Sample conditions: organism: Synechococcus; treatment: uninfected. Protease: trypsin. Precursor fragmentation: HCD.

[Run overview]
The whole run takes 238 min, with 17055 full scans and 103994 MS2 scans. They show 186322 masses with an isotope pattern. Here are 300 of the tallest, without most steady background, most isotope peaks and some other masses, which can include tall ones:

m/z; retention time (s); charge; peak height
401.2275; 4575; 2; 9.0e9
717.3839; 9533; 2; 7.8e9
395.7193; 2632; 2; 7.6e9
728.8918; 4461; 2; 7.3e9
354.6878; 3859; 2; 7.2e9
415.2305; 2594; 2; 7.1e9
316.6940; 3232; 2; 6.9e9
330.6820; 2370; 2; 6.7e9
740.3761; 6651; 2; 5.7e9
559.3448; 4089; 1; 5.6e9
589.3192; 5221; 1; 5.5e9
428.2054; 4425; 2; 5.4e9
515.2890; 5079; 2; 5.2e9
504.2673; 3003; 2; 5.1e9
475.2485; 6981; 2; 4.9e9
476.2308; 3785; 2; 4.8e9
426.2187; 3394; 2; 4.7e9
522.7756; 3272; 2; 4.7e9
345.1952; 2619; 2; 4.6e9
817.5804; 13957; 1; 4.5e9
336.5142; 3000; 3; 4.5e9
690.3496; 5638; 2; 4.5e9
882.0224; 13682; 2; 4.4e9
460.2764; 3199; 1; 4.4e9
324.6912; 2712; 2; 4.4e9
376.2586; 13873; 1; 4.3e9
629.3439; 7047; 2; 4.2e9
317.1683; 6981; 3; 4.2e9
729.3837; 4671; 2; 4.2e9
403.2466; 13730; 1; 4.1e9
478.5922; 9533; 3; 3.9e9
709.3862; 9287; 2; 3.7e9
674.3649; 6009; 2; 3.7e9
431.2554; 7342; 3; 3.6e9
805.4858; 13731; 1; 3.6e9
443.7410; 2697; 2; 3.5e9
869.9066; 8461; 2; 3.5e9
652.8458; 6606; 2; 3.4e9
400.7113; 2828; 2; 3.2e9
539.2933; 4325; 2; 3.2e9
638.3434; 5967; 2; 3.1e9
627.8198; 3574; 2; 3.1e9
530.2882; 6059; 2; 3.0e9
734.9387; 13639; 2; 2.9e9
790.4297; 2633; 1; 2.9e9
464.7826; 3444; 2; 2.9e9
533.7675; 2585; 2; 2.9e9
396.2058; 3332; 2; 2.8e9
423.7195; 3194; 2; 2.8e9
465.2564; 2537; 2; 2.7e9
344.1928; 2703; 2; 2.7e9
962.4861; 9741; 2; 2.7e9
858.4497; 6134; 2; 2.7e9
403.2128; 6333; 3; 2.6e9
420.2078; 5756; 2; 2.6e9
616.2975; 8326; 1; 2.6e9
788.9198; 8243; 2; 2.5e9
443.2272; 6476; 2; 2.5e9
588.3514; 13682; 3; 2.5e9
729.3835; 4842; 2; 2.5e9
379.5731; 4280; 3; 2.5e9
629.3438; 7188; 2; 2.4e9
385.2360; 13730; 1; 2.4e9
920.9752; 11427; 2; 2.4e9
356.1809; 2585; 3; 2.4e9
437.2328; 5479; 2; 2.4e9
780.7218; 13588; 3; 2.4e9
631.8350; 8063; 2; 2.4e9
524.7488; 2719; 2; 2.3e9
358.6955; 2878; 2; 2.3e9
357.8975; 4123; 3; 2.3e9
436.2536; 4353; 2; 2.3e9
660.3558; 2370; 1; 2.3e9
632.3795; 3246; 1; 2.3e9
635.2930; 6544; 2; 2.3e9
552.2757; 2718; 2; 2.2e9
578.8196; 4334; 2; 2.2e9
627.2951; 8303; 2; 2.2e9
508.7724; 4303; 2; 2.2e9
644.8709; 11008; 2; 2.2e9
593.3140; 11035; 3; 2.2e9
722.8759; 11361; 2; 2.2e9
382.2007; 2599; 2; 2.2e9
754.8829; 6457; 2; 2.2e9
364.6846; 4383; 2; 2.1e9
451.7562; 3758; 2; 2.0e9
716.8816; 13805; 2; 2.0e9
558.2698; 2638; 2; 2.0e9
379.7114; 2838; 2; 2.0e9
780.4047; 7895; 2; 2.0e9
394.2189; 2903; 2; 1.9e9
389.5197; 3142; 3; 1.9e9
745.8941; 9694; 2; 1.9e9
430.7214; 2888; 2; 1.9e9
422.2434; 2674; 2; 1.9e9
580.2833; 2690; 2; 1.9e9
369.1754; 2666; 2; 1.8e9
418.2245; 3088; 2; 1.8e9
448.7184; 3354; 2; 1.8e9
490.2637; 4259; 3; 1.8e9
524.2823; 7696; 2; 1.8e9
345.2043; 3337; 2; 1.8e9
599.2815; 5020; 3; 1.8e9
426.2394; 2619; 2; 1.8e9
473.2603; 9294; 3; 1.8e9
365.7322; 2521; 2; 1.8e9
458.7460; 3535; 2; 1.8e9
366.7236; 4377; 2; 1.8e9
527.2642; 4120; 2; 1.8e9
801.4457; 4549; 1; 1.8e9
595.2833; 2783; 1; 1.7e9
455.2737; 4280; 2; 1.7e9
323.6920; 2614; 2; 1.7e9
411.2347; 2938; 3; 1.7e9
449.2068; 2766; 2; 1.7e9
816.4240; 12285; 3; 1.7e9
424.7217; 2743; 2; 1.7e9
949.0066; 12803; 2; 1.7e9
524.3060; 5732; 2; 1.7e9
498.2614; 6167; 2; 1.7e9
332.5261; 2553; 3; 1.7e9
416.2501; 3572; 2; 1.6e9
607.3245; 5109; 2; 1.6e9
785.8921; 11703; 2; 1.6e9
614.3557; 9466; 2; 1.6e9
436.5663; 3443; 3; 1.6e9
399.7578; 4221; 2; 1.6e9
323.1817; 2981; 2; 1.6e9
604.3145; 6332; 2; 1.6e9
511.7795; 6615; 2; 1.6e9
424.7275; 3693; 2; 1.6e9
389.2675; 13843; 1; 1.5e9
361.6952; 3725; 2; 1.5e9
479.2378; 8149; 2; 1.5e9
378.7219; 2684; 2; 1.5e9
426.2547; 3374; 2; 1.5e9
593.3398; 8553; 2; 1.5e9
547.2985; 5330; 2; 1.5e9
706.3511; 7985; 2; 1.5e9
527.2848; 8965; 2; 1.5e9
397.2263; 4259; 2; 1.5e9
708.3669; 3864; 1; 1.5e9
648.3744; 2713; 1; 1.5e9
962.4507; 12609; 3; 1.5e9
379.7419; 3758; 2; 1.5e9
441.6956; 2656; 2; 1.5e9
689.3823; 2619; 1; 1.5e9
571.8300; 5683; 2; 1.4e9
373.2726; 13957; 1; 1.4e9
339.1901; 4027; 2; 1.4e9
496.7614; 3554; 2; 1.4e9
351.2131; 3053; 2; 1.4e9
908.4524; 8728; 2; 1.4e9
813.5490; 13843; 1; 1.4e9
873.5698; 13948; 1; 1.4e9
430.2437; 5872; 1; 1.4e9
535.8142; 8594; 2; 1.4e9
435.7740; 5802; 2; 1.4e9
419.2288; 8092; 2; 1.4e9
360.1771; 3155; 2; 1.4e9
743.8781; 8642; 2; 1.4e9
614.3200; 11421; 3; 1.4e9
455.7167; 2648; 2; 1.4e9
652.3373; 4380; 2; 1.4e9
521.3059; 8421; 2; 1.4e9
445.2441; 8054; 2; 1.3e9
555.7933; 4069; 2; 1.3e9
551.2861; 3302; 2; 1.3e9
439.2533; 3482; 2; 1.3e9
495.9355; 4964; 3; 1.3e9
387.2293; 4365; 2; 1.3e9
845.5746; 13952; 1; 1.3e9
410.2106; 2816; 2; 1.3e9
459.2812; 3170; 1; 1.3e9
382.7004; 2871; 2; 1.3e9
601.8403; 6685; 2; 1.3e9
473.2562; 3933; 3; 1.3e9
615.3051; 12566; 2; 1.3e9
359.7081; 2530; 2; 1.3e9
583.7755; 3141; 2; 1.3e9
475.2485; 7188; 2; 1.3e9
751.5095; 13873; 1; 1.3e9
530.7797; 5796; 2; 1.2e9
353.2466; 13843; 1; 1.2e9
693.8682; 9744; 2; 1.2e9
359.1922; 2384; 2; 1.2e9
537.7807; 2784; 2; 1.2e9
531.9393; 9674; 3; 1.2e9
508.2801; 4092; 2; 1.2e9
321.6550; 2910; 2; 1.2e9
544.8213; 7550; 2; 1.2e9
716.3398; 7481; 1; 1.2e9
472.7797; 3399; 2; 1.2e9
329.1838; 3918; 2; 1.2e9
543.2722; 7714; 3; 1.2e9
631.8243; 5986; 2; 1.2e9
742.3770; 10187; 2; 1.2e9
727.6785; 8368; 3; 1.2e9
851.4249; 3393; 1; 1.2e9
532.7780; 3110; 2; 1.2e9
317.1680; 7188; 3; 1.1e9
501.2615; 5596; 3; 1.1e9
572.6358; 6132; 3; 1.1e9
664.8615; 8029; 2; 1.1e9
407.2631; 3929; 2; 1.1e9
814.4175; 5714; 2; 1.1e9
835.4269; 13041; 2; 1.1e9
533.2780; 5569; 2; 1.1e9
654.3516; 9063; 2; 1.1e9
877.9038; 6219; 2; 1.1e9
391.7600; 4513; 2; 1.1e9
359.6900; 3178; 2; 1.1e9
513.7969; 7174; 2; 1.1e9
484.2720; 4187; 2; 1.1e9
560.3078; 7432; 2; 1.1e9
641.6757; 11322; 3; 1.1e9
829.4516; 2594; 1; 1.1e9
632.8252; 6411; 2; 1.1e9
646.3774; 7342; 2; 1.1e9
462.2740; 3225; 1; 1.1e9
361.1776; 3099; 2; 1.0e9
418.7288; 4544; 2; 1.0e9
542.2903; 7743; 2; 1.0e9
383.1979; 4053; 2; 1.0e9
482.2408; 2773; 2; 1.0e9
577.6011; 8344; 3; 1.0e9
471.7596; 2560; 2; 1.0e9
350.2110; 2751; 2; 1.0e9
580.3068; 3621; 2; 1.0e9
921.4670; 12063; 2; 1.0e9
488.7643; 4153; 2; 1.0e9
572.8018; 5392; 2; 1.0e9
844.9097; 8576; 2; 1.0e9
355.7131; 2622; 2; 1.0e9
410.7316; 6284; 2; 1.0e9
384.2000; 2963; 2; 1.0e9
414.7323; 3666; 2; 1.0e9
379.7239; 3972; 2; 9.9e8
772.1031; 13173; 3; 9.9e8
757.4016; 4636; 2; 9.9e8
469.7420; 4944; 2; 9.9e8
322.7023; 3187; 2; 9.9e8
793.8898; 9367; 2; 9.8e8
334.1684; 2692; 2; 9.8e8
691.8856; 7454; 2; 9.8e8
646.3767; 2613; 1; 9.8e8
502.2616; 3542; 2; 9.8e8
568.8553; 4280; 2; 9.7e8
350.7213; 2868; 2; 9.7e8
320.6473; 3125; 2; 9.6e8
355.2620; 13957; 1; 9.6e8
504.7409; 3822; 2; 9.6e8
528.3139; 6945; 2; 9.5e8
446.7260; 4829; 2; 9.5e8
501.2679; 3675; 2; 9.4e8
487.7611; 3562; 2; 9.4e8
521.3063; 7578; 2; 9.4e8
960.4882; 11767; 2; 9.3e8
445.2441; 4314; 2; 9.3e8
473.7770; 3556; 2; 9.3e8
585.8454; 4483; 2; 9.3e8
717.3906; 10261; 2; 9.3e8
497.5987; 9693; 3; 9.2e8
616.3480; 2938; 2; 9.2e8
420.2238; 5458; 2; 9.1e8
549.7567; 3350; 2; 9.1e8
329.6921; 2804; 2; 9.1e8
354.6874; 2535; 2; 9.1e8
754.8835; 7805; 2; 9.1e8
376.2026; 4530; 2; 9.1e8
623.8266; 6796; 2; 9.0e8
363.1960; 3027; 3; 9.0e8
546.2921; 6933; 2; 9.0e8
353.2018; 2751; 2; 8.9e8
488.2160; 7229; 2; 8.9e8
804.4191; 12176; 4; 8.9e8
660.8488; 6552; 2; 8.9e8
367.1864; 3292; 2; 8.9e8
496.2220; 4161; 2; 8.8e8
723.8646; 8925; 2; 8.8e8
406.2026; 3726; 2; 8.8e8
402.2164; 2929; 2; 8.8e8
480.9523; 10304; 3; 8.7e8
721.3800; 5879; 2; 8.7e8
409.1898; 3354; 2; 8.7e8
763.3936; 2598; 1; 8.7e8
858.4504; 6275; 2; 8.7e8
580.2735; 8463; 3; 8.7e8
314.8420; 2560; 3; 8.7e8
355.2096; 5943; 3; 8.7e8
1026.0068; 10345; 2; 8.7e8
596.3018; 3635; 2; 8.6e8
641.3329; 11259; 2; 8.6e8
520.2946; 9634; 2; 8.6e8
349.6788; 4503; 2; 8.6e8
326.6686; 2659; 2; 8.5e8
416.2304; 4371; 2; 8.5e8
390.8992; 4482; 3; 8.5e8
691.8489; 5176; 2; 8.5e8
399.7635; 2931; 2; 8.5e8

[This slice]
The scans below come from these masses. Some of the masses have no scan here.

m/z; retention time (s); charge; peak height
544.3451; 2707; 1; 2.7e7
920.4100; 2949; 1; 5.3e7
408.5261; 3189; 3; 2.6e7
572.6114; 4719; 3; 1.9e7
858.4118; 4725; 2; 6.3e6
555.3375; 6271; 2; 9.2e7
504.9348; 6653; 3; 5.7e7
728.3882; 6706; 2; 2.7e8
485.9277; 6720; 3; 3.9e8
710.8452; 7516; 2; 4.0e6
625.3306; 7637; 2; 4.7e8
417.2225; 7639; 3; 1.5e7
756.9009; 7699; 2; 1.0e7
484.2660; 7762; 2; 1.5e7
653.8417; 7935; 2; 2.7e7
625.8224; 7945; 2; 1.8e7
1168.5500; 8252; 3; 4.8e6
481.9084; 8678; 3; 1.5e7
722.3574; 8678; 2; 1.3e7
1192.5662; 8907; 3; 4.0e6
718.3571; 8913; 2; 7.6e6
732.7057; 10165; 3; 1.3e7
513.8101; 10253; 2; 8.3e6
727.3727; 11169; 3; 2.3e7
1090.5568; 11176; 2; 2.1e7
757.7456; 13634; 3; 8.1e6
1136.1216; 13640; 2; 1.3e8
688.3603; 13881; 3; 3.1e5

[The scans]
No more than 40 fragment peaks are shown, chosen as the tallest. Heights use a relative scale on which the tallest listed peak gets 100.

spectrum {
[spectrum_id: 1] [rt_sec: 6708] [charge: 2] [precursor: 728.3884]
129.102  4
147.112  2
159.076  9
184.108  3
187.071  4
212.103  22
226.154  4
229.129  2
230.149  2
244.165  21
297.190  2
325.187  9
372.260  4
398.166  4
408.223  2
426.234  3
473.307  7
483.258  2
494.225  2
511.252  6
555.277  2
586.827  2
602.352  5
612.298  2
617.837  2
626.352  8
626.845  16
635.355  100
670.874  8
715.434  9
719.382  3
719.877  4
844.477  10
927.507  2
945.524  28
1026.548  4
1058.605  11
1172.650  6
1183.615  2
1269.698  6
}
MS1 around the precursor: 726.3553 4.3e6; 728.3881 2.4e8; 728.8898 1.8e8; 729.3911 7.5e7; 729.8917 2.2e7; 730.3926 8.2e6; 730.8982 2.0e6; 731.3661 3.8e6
Best candidate: DAPNLTELETKPK
Est. probability: 0.99
Fragment ions: 635.36 [y11 2+], 945.52 [y8], 212.10 [int(PN)], 244.17 [y2], 626.85 [y11-NH3 2+], 1058.61 [y9], 844.48 [y7], 325.19 [int(PNL)], 159.08 [a2], 715.43 [y6], 670.87 [y12 2+], 626.35 [y11-H2O 2+], 473.31 [y4], 511.25 [b5], 1269.70 [y11], 1172.65 [y10], 602.35 [y5], 398.17 [b4], 129.10 [y1-H2O], 187.07 [b2], 719.88 [precursor-NH3 2+], 226.15 [y2-H2O], 372.26 [y3], 719.38 [precursor-H2O 2+], 426.23 [int(PNLT)], 184.11 [int(PN-CO)], 555.28 [int(PNLTE)], 586.83 [y10 2+], 230.15 [int(TK)], 483.26 [a5], 147.11 [y1], 494.23 [b5-NH3], 612.30 [b6], 927.51 [y8-H2O]

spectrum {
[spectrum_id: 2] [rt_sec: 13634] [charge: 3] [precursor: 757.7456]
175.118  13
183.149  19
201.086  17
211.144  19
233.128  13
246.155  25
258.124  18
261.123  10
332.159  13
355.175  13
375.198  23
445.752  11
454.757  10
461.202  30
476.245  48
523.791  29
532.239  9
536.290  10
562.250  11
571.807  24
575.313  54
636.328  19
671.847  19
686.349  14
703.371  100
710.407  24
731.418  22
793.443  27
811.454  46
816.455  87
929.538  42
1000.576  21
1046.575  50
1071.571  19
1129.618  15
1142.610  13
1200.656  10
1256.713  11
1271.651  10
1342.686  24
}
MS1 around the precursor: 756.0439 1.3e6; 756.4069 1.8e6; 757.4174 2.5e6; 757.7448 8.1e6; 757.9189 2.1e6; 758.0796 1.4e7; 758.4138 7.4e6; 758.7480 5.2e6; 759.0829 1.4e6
Best candidate: PLLN[+0.9840]SLATPYAEALLQVTEAR
Est. probability: 0.90
Fragment ions: 703.37 [y6], 816.46 [y7], 575.31 [y5], 476.25 [y4], 811.45 [b8], 929.54 [y8], 461.20 [int(PYAE)], 793.44 [b8-H2O], 246.16 [y2], 1342.69 [b13], 710.41 [b7], 375.20 [y3], 1000.58 [y9], 183.15 [a2], 211.14 [b2], 1071.57 [b10], 201.09 [int(AE)], 1129.62 [y10], 686.35 [y6-NH3], 233.13 [int(PY-CO)], 1142.61 [b11], 332.16 [int(PYA)], 175.12 [y1], 1200.66 [y11], 261.12 [int(PY)], 1271.65 [b12], 532.24 [int(PYAEA)]

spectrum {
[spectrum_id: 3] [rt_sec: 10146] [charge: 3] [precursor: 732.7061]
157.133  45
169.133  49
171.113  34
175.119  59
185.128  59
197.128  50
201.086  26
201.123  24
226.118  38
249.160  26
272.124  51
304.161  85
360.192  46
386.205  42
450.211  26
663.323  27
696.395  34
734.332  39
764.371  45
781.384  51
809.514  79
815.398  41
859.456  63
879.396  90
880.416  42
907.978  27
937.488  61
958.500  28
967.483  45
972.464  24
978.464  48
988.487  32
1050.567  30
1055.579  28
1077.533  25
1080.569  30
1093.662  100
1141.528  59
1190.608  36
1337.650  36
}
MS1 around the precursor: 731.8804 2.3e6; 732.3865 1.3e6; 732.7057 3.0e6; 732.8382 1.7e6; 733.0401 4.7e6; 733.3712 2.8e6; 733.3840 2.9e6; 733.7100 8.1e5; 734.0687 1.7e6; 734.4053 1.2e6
Best candidate: IAVTDPVYPVYVDTNVM[+15.9949]AGR
Est. probability: 0.99
Fragment ions: 879.40 [y8], 859.46 [b8], 175.12 [y1], 185.13 [b2], 1141.53 [y10], 978.46 [y9], 360.19 [int(PVY)], 764.37 [y7], 157.13 [a2], 815.40 [y8-CH4SO], 1337.65 [y12], 696.40 [b7], 1055.58 [b10], 663.32 [y6], 450.21 [y4], 1077.53 [y10-CH4SO]

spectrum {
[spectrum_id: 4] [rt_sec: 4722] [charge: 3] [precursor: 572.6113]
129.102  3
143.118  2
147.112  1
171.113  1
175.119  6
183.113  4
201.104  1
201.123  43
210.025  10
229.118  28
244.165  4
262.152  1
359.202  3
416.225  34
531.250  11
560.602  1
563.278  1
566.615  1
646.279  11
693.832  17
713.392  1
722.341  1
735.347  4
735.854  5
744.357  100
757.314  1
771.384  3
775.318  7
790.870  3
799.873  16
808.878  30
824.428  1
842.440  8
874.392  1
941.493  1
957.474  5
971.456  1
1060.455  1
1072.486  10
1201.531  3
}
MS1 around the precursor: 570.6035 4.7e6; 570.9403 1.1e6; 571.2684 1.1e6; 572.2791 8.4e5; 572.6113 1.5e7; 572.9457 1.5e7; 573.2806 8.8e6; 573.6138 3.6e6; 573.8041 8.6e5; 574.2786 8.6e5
Best candidate: VETGLRGEVEDDGPSR
Est. probability: 0.99
Fragment ions: 744.36 [y14 2+], 201.12 [a2], 416.23 [y4], 808.88 [y15 2+], 229.12 [b2], 693.83 [y13 2+], 799.87 [y15-H2O 2+], 646.28 [y6], 531.25 [y5], 842.44 [b8], 775.32 [y7], 175.12 [y1], 735.85 [y14-H2O 2+ 13C], 735.35 [y14-H2O 2+], 359.20 [y3], 143.12 [int(GL-CO)], 171.11 [int(GL)], 262.15 [y2], 824.43 [b8-H2O], 874.39 [y8], 1060.46 [y10], 757.31 [y7-H2O], 713.39 [b7]

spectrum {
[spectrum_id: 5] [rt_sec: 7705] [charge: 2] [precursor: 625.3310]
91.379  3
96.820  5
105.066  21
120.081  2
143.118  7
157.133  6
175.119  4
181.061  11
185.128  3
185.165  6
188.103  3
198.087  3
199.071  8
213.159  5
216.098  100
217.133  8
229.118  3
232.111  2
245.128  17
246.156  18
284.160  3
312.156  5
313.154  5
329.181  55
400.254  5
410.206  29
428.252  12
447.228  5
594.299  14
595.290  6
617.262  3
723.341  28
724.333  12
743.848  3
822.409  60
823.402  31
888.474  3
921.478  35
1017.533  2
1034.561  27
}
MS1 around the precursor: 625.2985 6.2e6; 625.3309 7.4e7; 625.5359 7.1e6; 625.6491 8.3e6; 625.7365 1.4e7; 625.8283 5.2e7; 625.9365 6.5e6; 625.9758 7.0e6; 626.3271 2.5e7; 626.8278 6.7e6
Best candidate: SQLVVEFSNAR
Est. probability: 0.99
Fragment ions: 216.10 [b2], 822.41 [y7], 329.18 [b3], 921.48 [y8], 723.34 [y6], 1034.56 [y9], 246.16 [y2], 594.30 [y5], 428.25 [b4], 199.07 [b2-NH3], 185.17 [int(LV-CO)], 447.23 [y4], 312.16 [b3-NH3], 400.25 [a4], 213.16 [int(LV)], 175.12 [y1], 198.09 [b2-H2O], 188.10 [a2], 229.12 [int(VE)], 1017.53 [y9-NH3], 120.08 [Imm-F]

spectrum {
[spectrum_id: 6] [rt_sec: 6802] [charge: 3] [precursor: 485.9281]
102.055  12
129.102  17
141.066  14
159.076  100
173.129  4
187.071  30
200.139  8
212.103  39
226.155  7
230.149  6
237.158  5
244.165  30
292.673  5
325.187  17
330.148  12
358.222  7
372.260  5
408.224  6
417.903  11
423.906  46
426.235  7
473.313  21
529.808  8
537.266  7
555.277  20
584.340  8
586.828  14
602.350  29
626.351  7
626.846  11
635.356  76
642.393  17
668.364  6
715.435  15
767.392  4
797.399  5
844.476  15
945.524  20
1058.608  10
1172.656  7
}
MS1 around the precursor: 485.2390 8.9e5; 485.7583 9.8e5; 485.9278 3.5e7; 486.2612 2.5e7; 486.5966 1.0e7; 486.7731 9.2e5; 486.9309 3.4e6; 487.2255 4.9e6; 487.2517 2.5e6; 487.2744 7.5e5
Same neutral mass as scan 1, in a different charge state, but 2 min later. Shared peaks include scan 1's y5, y6, y7, y8, y9, y10, y10 2+ and y11 2+.
Best candidate: DAPNLTELETKPK
Est. probability: 0.99
Fragment ions: 159.08 [a2], 635.36 [y11 2+], 423.91 [y11 3+], 212.10 [int(PN)], 244.17 [y2], 187.07 [b2], 602.35 [y5], 473.31 [y4], 945.52 [y8], 555.28 [int(PNLTE)], 325.19 [int(PNL)], 129.10 [y1-H2O], 715.44 [y6], 844.48 [y7], 586.83 [y10 2+], 102.06 [Imm-E], 626.85 [y11-NH3 2+], 1058.61 [y9], 584.34 [y5-H2O], 529.81 [y9 2+], 426.24 [int(PNLT)], 358.22 [y6 2+], 1172.66 [y10], 626.35 [y11-H2O 2+], 226.16 [y2-H2O], 668.36 [int(PNLTEL)], 230.15 [int(TK)], 372.26 [y3], 237.16 [y4 2+], 292.67 [y5-H2O 2+]

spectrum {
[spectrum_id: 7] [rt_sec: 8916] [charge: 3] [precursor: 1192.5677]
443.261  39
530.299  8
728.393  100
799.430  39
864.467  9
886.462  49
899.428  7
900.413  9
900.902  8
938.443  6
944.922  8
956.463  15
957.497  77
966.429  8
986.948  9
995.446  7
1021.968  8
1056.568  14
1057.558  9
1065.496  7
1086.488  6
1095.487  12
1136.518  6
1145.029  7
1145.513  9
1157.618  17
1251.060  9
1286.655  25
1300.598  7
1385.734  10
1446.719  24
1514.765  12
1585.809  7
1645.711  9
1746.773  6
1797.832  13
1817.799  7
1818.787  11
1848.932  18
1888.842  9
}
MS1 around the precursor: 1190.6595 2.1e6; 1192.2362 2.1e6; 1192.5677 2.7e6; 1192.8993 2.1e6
Best candidate: none found

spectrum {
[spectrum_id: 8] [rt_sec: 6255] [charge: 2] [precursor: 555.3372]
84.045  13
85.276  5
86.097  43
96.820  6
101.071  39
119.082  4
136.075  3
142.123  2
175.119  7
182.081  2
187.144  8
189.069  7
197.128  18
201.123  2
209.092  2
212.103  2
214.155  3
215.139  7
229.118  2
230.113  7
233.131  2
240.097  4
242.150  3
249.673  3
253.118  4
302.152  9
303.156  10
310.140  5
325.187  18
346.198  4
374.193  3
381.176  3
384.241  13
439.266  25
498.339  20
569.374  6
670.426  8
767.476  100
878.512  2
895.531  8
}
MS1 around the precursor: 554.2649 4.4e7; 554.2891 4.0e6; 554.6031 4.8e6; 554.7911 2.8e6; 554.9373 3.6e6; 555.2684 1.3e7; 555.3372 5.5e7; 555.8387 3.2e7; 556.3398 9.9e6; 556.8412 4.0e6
Best candidate: ITQPTAPLIR
Est. probability: 0.99
Fragment ions: 767.48 [y7], 86.10 [Imm-L/I], 101.07 [Imm-Q], 439.27 [y8-H2O 2+], 498.34 [y4], 325.19 [b3-H2O], 197.13 [b2-H2O], 84.05 [Imm-Q-NH3], 384.24 [y7 2+], 670.43 [y6], 187.14 [a2], 895.53 [y8], 230.11 [int(TQ)], 175.12 [y1], 215.14 [b2], 569.37 [y5], 878.51 [y8-NH3], 212.10 [int(TQ-H2O)]

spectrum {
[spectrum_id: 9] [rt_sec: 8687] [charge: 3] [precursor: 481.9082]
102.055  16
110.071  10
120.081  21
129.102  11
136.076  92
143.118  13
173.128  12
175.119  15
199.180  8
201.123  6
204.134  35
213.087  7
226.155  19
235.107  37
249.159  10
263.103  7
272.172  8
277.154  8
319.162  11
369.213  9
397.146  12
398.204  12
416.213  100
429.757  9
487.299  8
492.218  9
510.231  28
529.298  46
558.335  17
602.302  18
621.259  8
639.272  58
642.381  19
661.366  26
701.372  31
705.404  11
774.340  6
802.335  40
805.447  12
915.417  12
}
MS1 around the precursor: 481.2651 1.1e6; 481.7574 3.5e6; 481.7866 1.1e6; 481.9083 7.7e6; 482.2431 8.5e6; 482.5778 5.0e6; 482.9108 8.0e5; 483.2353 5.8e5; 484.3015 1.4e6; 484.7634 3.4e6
Best candidate: HN[+0.9840]GSLEYLLPDGK
Est. probability: 0.95
Fragment ions: 416.21 [y4], 136.08 [Imm-Y], 639.27 [b6], 529.30 [y5], 802.34 [b7], 204.13 [y2], 510.23 [b5], 642.38 [y6], 102.06 [Imm-E], 915.42 [b8], 397.15 [b4], 173.13 [int(SL-CO)], 805.45 [y7], 398.20 [y4-H2O], 319.16 [y3], 129.10 [y1-H2O], 249.16 [int(YL-CO)], 110.07 [Imm-H], 492.22 [b5-H2O], 277.15 [int(YL)], 621.26 [b6-H2O], 213.09 [int(PD)], 201.12 [int(SL)], 774.34 [a7]

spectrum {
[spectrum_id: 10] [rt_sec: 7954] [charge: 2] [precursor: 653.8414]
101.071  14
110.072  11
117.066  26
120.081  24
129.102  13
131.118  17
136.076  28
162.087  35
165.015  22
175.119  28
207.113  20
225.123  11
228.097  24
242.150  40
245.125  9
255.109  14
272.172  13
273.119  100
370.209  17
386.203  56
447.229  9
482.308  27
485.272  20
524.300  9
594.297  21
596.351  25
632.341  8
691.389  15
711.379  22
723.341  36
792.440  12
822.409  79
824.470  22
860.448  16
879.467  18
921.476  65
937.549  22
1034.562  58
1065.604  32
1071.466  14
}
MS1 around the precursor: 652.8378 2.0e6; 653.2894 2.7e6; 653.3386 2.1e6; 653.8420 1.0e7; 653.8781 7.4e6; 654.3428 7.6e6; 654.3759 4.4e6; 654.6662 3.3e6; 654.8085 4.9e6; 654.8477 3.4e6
Compared with scan 5, the neutral mass is about 57.02 Da heavier. Shared peaks include that scan's y1, y4, y5, y6, y7, y8 and y9. Shifted by that mass: that scan's b2 to 273.12, b3 to 386.20, b4 to 485.27.
Best candidate: [+57.0215]-SQLVVEFSNAR
Est. probability: 0.70
Fragment ions: 273.12 [b2], 822.41 [y7], 921.48 [y8], 1034.56 [y9], 386.20 [b3], 242.15 [int(QL)], 723.34 [y6], 175.12 [y1], 117.07 [a1], 120.08 [Imm-F], 594.30 [y5], 485.27 [b4], 860.45 [b7], 101.07 [Imm-Q], 255.11 [b2-H2O], 447.23 [y4], 245.13 [a2]

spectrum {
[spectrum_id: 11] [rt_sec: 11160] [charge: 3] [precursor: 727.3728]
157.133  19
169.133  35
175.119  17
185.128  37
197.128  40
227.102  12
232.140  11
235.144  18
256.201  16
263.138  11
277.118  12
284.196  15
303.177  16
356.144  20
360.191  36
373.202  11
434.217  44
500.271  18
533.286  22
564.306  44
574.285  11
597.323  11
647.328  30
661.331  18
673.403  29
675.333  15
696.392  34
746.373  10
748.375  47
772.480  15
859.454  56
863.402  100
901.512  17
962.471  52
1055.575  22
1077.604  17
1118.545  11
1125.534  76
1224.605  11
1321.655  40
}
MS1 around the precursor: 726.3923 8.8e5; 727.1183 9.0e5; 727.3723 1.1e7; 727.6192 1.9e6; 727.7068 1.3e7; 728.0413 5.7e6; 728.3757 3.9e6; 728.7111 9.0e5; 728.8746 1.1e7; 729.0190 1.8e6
Relative to scan 3, the neutral mass is about 16.00 Da lighter. Recurring here: that scan's b2, b7, b8, b10 and y1. Shifted by that mass: that scan's y4 to 434.22, y6 to 647.33, y7 to 748.38, y8 to 863.40, y9 to 962.47.
Best candidate: IAVTDPVYPVYVDTNVMAGR
Est. probability: 0.99
Fragment ions: 863.40 [y8], 1125.53 [y10], 859.45 [b8], 962.47 [y9], 748.38 [y7], 434.22 [y4], 1321.66 [y12], 197.13 [int(PV)], 185.13 [b2], 360.19 [int(PVY)], 169.13 [int(PV-CO)], 696.39 [b7], 647.33 [y6], 1055.58 [b10], 533.29 [y5], 157.13 [a2], 500.27 [b5], 235.14 [int(VY-CO)], 661.33 [y12 2+], 175.12 [y1], 303.18 [y3], 256.20 [a3], 284.20 [b3], 675.33 [int(PVYVDT)], 597.32 [b6], 574.29 [int(PVYVD)], 232.14 [y2], 263.14 [int(VY)], 1224.61 [y11]

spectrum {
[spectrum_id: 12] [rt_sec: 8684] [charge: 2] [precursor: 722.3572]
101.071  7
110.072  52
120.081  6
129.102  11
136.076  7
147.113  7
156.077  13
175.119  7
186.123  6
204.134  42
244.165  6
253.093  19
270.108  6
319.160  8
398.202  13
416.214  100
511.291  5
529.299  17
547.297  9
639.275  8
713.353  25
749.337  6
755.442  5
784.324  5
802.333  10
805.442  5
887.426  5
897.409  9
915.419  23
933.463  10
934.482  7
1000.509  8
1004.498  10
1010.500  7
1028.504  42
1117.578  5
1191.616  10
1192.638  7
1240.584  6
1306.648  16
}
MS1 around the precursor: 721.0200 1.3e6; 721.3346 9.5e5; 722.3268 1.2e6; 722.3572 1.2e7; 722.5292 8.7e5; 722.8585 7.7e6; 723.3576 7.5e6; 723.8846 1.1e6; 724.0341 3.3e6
The same neutral mass as scan 9, in a different charge state and at about the same time. Recurring here: scan 9's b6, b7, b8, y2, y3, y4, y5 and y7.
Best candidate: HN[+0.9840]GSLEYLLPDGK
Est. probability: 0.99
Fragment ions: 416.21 [y4], 110.07 [Imm-H], 1028.50 [b9], 204.13 [y2], 713.35 [precursor-H2O 2+], 915.42 [b8], 253.09 [b2], 529.30 [y5], 1306.65 [y12], 398.20 [y4-H2O], 129.10 [y1-H2O], 1191.62 [y11], 802.33 [b7], 897.41 [b8-H2O], 1000.51 [a9], 319.16 [y3], 639.28 [b6], 1010.50 [b9-H2O], 934.48 [y8], 136.08 [Imm-Y], 147.11 [y1], 186.12 [y2-H2O], 1240.58 [b11], 270.11 [int(PDG)], 511.29 [y5-H2O], 887.43 [a8], 805.44 [y7], 1117.58 [y10-NH3], 784.32 [b7-H2O]

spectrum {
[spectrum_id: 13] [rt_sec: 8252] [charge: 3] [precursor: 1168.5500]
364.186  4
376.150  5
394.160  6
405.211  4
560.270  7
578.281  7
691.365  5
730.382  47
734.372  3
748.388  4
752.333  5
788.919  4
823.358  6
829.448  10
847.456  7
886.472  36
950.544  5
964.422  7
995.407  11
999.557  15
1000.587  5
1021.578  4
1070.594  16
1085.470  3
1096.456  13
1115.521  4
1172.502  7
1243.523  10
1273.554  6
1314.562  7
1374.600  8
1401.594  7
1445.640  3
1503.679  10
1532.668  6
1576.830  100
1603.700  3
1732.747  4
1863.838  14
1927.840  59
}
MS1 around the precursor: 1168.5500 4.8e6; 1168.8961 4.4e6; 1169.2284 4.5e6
Best candidate: MAAC[+57.0215]LRDMEIILRYVTYSAFTGDASVM[+15.9949]EDR with an M+3 precursor
Est. probability: 0.90
Fragment ions: 1927.84 [y17], 1863.84 [y17-CH4SO], 1096.46 [y10], 995.41 [y9], 1243.52 [y11], 964.42 [y17 2+], 1401.59 [y13], 1314.56 [y12], 823.36 [y7], 364.19 [int(YVT)]

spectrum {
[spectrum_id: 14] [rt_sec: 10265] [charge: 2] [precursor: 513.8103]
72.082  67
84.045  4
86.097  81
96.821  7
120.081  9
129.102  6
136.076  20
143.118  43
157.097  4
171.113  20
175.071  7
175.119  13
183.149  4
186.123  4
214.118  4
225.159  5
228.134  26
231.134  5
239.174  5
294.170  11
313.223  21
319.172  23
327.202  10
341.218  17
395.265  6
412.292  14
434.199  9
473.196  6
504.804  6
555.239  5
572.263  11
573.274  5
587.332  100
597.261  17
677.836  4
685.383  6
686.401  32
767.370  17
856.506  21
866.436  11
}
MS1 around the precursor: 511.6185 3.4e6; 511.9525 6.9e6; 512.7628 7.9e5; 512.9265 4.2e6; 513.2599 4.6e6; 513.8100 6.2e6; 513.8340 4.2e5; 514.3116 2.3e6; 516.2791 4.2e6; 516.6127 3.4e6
Best candidate: GLGLVPAMLR
Est. probability: 0.99
Fragment ions: 587.33 [y5], 86.10 [Imm-L/I], 72.08 [Imm-V], 143.12 [a2], 686.40 [y6], 228.13 [b3], 856.51 [y8], 313.22 [a4], 171.11 [b2], 341.22 [b4], 175.12 [y1], 294.17 [y5 2+], 504.80 [precursor-H2O 2+]

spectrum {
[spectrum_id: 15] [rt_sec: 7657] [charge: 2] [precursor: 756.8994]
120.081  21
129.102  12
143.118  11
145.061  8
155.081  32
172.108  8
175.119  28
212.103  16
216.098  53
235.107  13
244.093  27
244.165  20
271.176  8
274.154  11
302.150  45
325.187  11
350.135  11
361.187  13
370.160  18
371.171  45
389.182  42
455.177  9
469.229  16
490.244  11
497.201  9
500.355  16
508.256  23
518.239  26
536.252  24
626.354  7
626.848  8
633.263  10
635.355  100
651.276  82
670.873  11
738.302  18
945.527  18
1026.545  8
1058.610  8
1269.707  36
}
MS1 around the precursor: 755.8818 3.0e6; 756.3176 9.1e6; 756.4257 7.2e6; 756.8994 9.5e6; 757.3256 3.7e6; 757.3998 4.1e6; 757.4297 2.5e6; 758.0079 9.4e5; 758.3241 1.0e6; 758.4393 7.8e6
Best candidate: D[+57.0215]APNLTELETKPK
Est. probability: 0.20
Runners-up: [+57.0215]-DAPNLTELETKPK 0.20
Same sequence; the site is what is uncertain.
Fragment ions for the first candidate: 635.36 [y11 2+], 216.10 [a2], 1269.71 [y11], 244.09 [b2], 244.17 [y2], 945.53 [y8], 129.10 [y1-H2O], 325.19 [int(PNL)], 670.87 [y12 2+], 626.85 [y11-NH3 2+], 145.06 [a1], 1058.61 [y9], 626.35 [y11-H2O 2+]

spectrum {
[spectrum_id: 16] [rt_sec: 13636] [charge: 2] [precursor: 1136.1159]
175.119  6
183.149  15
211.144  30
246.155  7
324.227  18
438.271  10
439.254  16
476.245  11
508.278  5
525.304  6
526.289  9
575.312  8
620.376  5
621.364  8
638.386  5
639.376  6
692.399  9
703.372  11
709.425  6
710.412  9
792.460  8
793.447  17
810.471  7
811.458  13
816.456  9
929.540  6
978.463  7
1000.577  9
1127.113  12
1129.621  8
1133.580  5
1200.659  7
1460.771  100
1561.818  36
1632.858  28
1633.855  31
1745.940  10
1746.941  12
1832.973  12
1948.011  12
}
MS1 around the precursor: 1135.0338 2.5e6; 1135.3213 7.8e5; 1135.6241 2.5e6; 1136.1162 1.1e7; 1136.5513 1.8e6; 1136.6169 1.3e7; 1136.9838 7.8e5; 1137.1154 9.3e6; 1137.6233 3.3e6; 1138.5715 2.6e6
The same neutral mass as scan 2, in a different charge state and at about the same time. The peaks in common include scan 2's y4, y5, y6, y7, y8, y9, y10 and y11.
Best candidate: PLLN[+0.9840]SLATPYAEALLQVTEAR
Est. probability: 0.80
Runners-up: PLLNSLATPYAEALLQVTEAR with an M+1 precursor 0.20
Deamidation and a 13C precursor both add about 1 Da.
Fragment ions for the first candidate: 1460.77 [y13], 1561.82 [y14], 1633.86 [y15 13C], 211.14 [b2], 1632.86 [y15], 324.23 [b3], 793.45 [b8-H2O], 439.25 [b4], 183.15 [a2], 811.46 [b8], 1948.01 [y18], 1127.11 [precursor-H2O 2+], 1832.97 [y17], 1746.94 [y16 13C], 703.37 [y6], 476.25 [y4], 1745.94 [y16], 816.46 [y7], 1000.58 [y9], 526.29 [b5], 692.40 [b7-H2O], 710.41 [b7], 1129.62 [y10], 575.31 [y5], 621.36 [b6-H2O], 1200.66 [y11], 246.16 [y2], 639.38 [b6], 175.12 [y1], 929.54 [y8], 508.28 [b5-H2O]

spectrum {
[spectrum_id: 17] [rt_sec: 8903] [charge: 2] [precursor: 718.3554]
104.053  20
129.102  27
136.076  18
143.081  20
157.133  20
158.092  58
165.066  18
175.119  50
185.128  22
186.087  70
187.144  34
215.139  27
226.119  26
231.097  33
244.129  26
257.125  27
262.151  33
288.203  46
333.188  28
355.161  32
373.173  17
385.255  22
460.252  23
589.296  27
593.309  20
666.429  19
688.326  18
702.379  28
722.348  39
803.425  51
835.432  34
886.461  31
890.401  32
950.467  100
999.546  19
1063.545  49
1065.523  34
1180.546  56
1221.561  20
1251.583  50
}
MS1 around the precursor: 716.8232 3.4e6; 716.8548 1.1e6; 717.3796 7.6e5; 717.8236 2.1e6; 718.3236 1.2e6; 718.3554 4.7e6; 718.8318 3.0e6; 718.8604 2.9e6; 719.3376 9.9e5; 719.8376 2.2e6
Best candidate: AATELDLEM[+15.9949]IASR
Est. probability: 0.99
Fragment ions: 950.47 [y8], 158.09 [y1-NH3], 175.12 [y1], 1063.55 [y9], 722.35 [y6], 835.43 [y7], 231.10 [int(TE)], 262.15 [y2], 355.16 [b4-H2O], 886.46 [y8-CH4SO], 333.19 [y3], 244.13 [b3], 226.12 [b3-H2O], 185.13 [int(IA)], 104.05 [Imm-M], 593.31 [y5], 157.13 [int(IA-CO)], 143.08 [b2], 999.55 [y9-CH4SO], 373.17 [b4]
Likely interfering peptide: NAADDFTLEGDLR (2+), giving 186.09 [b2], 257.13 [b3], 288.20 [y2], 460.25 [y4], 589.30 [y5], 702.38 [y6], 803.43 [y7], 1065.52 [y9], 1180.55 [y10], 1251.58 [y11]

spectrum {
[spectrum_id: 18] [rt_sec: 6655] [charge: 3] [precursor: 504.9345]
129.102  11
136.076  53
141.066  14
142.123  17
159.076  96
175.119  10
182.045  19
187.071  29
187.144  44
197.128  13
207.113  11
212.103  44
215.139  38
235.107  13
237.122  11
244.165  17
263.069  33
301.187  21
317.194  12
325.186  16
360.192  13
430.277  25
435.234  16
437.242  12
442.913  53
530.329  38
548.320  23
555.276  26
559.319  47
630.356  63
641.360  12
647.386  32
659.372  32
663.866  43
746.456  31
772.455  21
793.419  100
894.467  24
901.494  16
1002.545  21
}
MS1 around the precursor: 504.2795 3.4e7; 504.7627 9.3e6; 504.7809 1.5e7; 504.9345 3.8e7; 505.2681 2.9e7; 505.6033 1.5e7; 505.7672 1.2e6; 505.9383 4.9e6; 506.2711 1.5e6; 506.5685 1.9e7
Relative to scan 6, this peptide measures about 57.02 Da heavier. Shared peaks include scan 6's b2 and y2. Moved by the same mass: that scan's y4 to 530.33, y5 to 659.37, y6 to 772.46, y7 to 901.49, y8 to 1002.55.
Best candidate: DAPNLTELETK[+57.0215]PK
Est. probability: 0.70
Fragment ions: 159.08 [a2], 442.91 [y11 3+], 663.87 [y11 2+], 530.33 [y4], 659.37 [y5], 187.07 [b2], 555.28 [int(PNLTE)], 772.46 [y6], 1002.55 [y8], 244.17 [y2], 325.19 [int(PNL)], 901.49 [y7], 641.36 [y5-H2O], 129.10 [y1-H2O]

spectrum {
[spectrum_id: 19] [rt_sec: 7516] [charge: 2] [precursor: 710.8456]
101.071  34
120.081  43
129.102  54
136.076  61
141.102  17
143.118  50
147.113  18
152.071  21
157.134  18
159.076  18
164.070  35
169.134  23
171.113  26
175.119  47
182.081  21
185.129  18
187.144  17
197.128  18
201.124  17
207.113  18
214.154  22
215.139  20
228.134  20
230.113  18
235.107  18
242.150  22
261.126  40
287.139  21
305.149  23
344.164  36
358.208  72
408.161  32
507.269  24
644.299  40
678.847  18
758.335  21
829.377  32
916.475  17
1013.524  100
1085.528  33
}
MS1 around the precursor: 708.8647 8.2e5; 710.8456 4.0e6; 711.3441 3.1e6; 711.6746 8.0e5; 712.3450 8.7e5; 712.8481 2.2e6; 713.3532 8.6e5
Best candidate: M[+15.9949]LM[+15.9949]PPLDSESLR
Est. probability: 0.90
Fragment ions: 1013.52 [y9], 358.21 [y3-NH3], 175.12 [y1], 261.13 [b2], 344.16 [b3-CH4SO], 408.16 [b3], 507.27 [y9 2+], 197.13 [b2-CH4SO], 678.85 [precursor-CH4SO 2+], 916.48 [y8]

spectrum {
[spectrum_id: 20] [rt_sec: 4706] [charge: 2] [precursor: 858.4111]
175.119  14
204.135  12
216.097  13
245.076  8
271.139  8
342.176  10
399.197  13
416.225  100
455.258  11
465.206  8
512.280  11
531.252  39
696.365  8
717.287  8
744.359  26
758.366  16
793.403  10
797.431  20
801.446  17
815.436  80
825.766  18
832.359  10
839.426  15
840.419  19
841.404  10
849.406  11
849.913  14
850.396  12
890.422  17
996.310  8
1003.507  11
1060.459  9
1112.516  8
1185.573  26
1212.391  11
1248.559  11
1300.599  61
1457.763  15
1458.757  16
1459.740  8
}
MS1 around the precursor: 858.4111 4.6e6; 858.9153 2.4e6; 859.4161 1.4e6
Same neutral mass as scan 4, in a different charge state and at about the same time. Recurring here: scan 4's y1, y4, y5, y10 and y14 2+.
Best candidate: VETGLRGEVEDDGPSR
Est. probability: 0.90
Fragment ions: 416.23 [y4], 1300.60 [b12], 531.25 [y5], 744.36 [y14 2+], 1185.57 [b11], 849.91 [precursor-H2O 2+ 13C], 175.12 [y1], 399.20 [y4-NH3], 849.41 [precursor-H2O 2+], 342.18 [y3-NH3], 1060.46 [y10], 696.37 [b7-NH3], 245.08 [int(ED)]

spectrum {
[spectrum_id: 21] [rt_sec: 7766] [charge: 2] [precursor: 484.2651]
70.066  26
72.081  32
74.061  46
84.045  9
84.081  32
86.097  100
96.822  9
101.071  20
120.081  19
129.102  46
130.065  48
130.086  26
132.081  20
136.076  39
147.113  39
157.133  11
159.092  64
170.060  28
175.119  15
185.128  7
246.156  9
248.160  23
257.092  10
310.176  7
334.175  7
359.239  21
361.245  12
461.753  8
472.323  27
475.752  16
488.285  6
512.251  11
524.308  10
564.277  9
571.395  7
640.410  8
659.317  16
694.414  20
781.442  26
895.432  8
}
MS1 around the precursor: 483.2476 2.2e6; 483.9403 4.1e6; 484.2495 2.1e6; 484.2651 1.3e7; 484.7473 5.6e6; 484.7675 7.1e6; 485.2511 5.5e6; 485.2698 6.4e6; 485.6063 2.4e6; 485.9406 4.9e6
Best candidate: WSGLYITK
Est. probability: 0.99
Fragment ions: 86.10 [Imm-L/I], 159.09 [Imm-W], 129.10 [y1-H2O], 74.06 [Imm-T], 136.08 [Imm-Y], 147.11 [y1], 84.08 [Imm-K-NH3], 130.09 [y1-NH3], 781.44 [y7], 248.16 [y2], 694.41 [y6], 475.75 [precursor-NH3 2+], 361.25 [y3], 524.31 [y4], 334.18 [int(GLY)]

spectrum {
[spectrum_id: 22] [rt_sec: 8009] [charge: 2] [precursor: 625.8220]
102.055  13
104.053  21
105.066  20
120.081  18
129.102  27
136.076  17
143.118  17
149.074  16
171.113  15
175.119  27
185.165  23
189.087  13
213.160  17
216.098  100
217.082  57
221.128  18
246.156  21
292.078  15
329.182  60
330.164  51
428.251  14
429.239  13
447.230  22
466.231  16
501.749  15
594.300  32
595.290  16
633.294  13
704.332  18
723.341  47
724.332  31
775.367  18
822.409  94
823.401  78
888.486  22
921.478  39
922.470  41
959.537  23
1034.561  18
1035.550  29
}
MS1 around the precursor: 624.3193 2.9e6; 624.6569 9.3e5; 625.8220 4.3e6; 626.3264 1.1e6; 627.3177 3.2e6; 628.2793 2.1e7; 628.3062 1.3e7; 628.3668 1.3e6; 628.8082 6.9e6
Compared with scan 5, the neutral mass is about 0.98 Da heavier. The peaks in common include that scan's y1, y2, y4, y5, y6, y7, y8 and y9. Shifted by that mass: that scan's b2 to 217.08, b3 to 330.16, b4 to 429.24.
Best candidate: SQ[+0.9840]LVVEFSNAR
Est. probability: 0.98
Fragment ions: 822.41 [y7], 217.08 [b2], 330.16 [b3], 723.34 [y6], 921.48 [y8], 594.30 [y5], 175.12 [y1], 447.23 [y4], 246.16 [y2], 1034.56 [y9], 120.08 [Imm-F], 102.06 [Imm-E], 429.24 [b4], 189.09 [a2]

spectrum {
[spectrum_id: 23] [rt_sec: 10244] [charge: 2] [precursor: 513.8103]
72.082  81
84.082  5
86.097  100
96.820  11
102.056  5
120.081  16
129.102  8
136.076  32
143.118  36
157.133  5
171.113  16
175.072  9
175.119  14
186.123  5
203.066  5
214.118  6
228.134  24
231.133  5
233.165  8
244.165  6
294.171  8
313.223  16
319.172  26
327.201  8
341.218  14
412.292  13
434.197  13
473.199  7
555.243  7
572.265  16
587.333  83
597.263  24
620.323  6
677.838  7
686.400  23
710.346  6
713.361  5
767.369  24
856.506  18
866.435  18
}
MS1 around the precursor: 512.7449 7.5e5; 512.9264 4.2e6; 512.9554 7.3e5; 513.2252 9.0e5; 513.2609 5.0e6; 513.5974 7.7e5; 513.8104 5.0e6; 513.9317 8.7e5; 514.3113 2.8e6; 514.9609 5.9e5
Same precursor as scan 14 and at about the same time. Recurring here: that scan's b2, b3, b4, y1, y5, y5 2+, y6 and y8.
Best candidate: GLGLVPAMLR
Est. probability: 0.99
Fragment ions: 86.10 [Imm-L/I], 587.33 [y5], 72.08 [Imm-V], 143.12 [a2], 228.13 [b3], 686.40 [y6], 856.51 [y8], 171.11 [b2], 313.22 [a4], 175.12 [y1], 341.22 [b4], 294.17 [y5 2+]

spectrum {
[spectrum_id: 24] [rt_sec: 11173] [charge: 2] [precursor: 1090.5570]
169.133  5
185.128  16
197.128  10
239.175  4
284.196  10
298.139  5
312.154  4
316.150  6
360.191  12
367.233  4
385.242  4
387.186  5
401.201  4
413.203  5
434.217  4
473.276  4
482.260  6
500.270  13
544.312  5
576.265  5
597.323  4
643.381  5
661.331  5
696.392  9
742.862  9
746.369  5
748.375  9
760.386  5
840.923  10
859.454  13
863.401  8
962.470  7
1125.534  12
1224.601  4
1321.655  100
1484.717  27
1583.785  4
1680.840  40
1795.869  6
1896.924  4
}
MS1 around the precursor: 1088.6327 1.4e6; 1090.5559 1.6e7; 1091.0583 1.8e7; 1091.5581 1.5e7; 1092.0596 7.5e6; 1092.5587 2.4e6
The same neutral mass as scan 11, in a different charge state and at about the same time. Shared peaks include that scan's y4, y7, y8, y9, y10, y11, y12 and y12 2+.
Best candidate: IAVTDPVYPVYVDTNVMAGR
Est. probability: 0.99
Fragment ions: 1321.66 [y12], 1680.84 [y15], 1484.72 [y13], 185.13 [b2], 500.27 [b5], 859.45 [b8], 360.19 [int(PVY)], 1125.53 [y10], 840.92 [y15 2+], 197.13 [int(PV)], 284.20 [b3], 748.38 [y7], 696.39 [b7], 742.86 [y13 2+], 863.40 [y8], 962.47 [y9], 482.26 [b5-H2O], 1795.87 [y16], 316.15 [int(VTD)], 169.13 [int(PV-CO)], 661.33 [y12 2+], 413.20 [int(VTDP)], 387.19 [int(AVTD)], 298.14 [int(VTD-H2O)], 312.15 [int(DPV)], 434.22 [y4], 1896.92 [y17], 597.32 [b6], 1583.79 [y14], 367.23 [b4-H2O], 1224.60 [y11], 385.24 [b4]

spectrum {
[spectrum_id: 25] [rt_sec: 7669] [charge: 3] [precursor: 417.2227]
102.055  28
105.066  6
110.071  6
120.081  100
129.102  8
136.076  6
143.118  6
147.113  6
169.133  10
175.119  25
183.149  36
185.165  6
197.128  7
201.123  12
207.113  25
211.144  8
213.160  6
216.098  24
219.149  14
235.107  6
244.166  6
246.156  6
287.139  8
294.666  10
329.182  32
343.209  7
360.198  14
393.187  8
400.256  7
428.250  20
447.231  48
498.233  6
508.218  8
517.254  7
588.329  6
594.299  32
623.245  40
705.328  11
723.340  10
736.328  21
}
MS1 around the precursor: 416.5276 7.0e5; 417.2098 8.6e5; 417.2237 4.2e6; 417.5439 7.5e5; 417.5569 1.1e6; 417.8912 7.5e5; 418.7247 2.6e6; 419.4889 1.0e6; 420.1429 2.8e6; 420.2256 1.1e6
Same neutral mass as scan 5, at another charge. The peaks in common include scan 5's b2, b3, b4, y1, y2, y4, y5 and y6.
Best candidate: SQLVVEFSNAR
Est. probability: 0.99
Fragment ions: 120.08 [Imm-F], 447.23 [y4], 594.30 [y5], 329.18 [b3], 102.06 [Imm-E], 175.12 [y1], 207.11 [int(FS-CO)], 216.10 [b2], 428.25 [b4], 360.20 [y3], 705.33 [y6-H2O], 723.34 [y6], 400.26 [a4], 213.16 [int(LV)], 246.16 [y2], 185.17 [int(LV-CO)], 235.11 [int(FS)]

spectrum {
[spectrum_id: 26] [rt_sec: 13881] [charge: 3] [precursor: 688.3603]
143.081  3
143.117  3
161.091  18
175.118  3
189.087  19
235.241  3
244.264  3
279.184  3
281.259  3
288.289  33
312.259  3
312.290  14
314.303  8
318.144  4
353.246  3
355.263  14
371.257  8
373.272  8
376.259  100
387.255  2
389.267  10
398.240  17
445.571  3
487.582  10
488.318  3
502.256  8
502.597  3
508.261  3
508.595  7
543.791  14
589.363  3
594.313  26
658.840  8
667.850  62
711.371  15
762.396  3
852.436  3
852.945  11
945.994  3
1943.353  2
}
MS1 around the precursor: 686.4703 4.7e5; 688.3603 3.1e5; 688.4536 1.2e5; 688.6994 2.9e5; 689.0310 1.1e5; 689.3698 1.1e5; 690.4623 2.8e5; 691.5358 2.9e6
Best candidate: unknown

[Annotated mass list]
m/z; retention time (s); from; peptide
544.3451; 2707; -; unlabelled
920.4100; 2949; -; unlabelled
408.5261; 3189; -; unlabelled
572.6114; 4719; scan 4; VETGLRGEVEDDGPSR
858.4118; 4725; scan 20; VETGLRGEVEDDGPSR
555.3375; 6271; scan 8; ITQPTAPLIR
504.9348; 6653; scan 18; DAPNLTELETK[+57.0215]PK (uncertain)
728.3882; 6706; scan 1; DAPNLTELETKPK
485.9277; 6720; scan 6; DAPNLTELETKPK
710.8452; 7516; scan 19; M[+15.9949]LM[+15.9949]PPLDSESLR
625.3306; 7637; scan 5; SQLVVEFSNAR
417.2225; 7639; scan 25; SQLVVEFSNAR
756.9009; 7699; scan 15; D[+57.0215]APNLTELETKPK (only a guess)
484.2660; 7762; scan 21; WSGLYITK
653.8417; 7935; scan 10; [+57.0215]-SQLVVEFSNAR (uncertain)
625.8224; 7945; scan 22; SQ[+0.9840]LVVEFSNAR
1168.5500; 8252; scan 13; MAAC[+57.0215]LRDMEIILRYVTYSAFTGDASVM[+15.9949]EDR with an M+3 precursor
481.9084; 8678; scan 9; HN[+0.9840]GSLEYLLPDGK
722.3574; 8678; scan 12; HN[+0.9840]GSLEYLLPDGK
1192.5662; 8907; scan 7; unlabelled
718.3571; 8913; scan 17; AATELDLEM[+15.9949]IASR
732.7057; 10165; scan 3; IAVTDPVYPVYVDTNVM[+15.9949]AGR
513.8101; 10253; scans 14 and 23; GLGLVPAMLR
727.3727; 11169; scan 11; IAVTDPVYPVYVDTNVMAGR
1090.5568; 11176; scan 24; IAVTDPVYPVYVDTNVMAGR
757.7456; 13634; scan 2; PLLN[+0.9840]SLATPYAEALLQVTEAR
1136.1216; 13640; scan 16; PLLN[+0.9840]SLATPYAEALLQVTEAR (uncertain)
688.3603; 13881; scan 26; unlabelled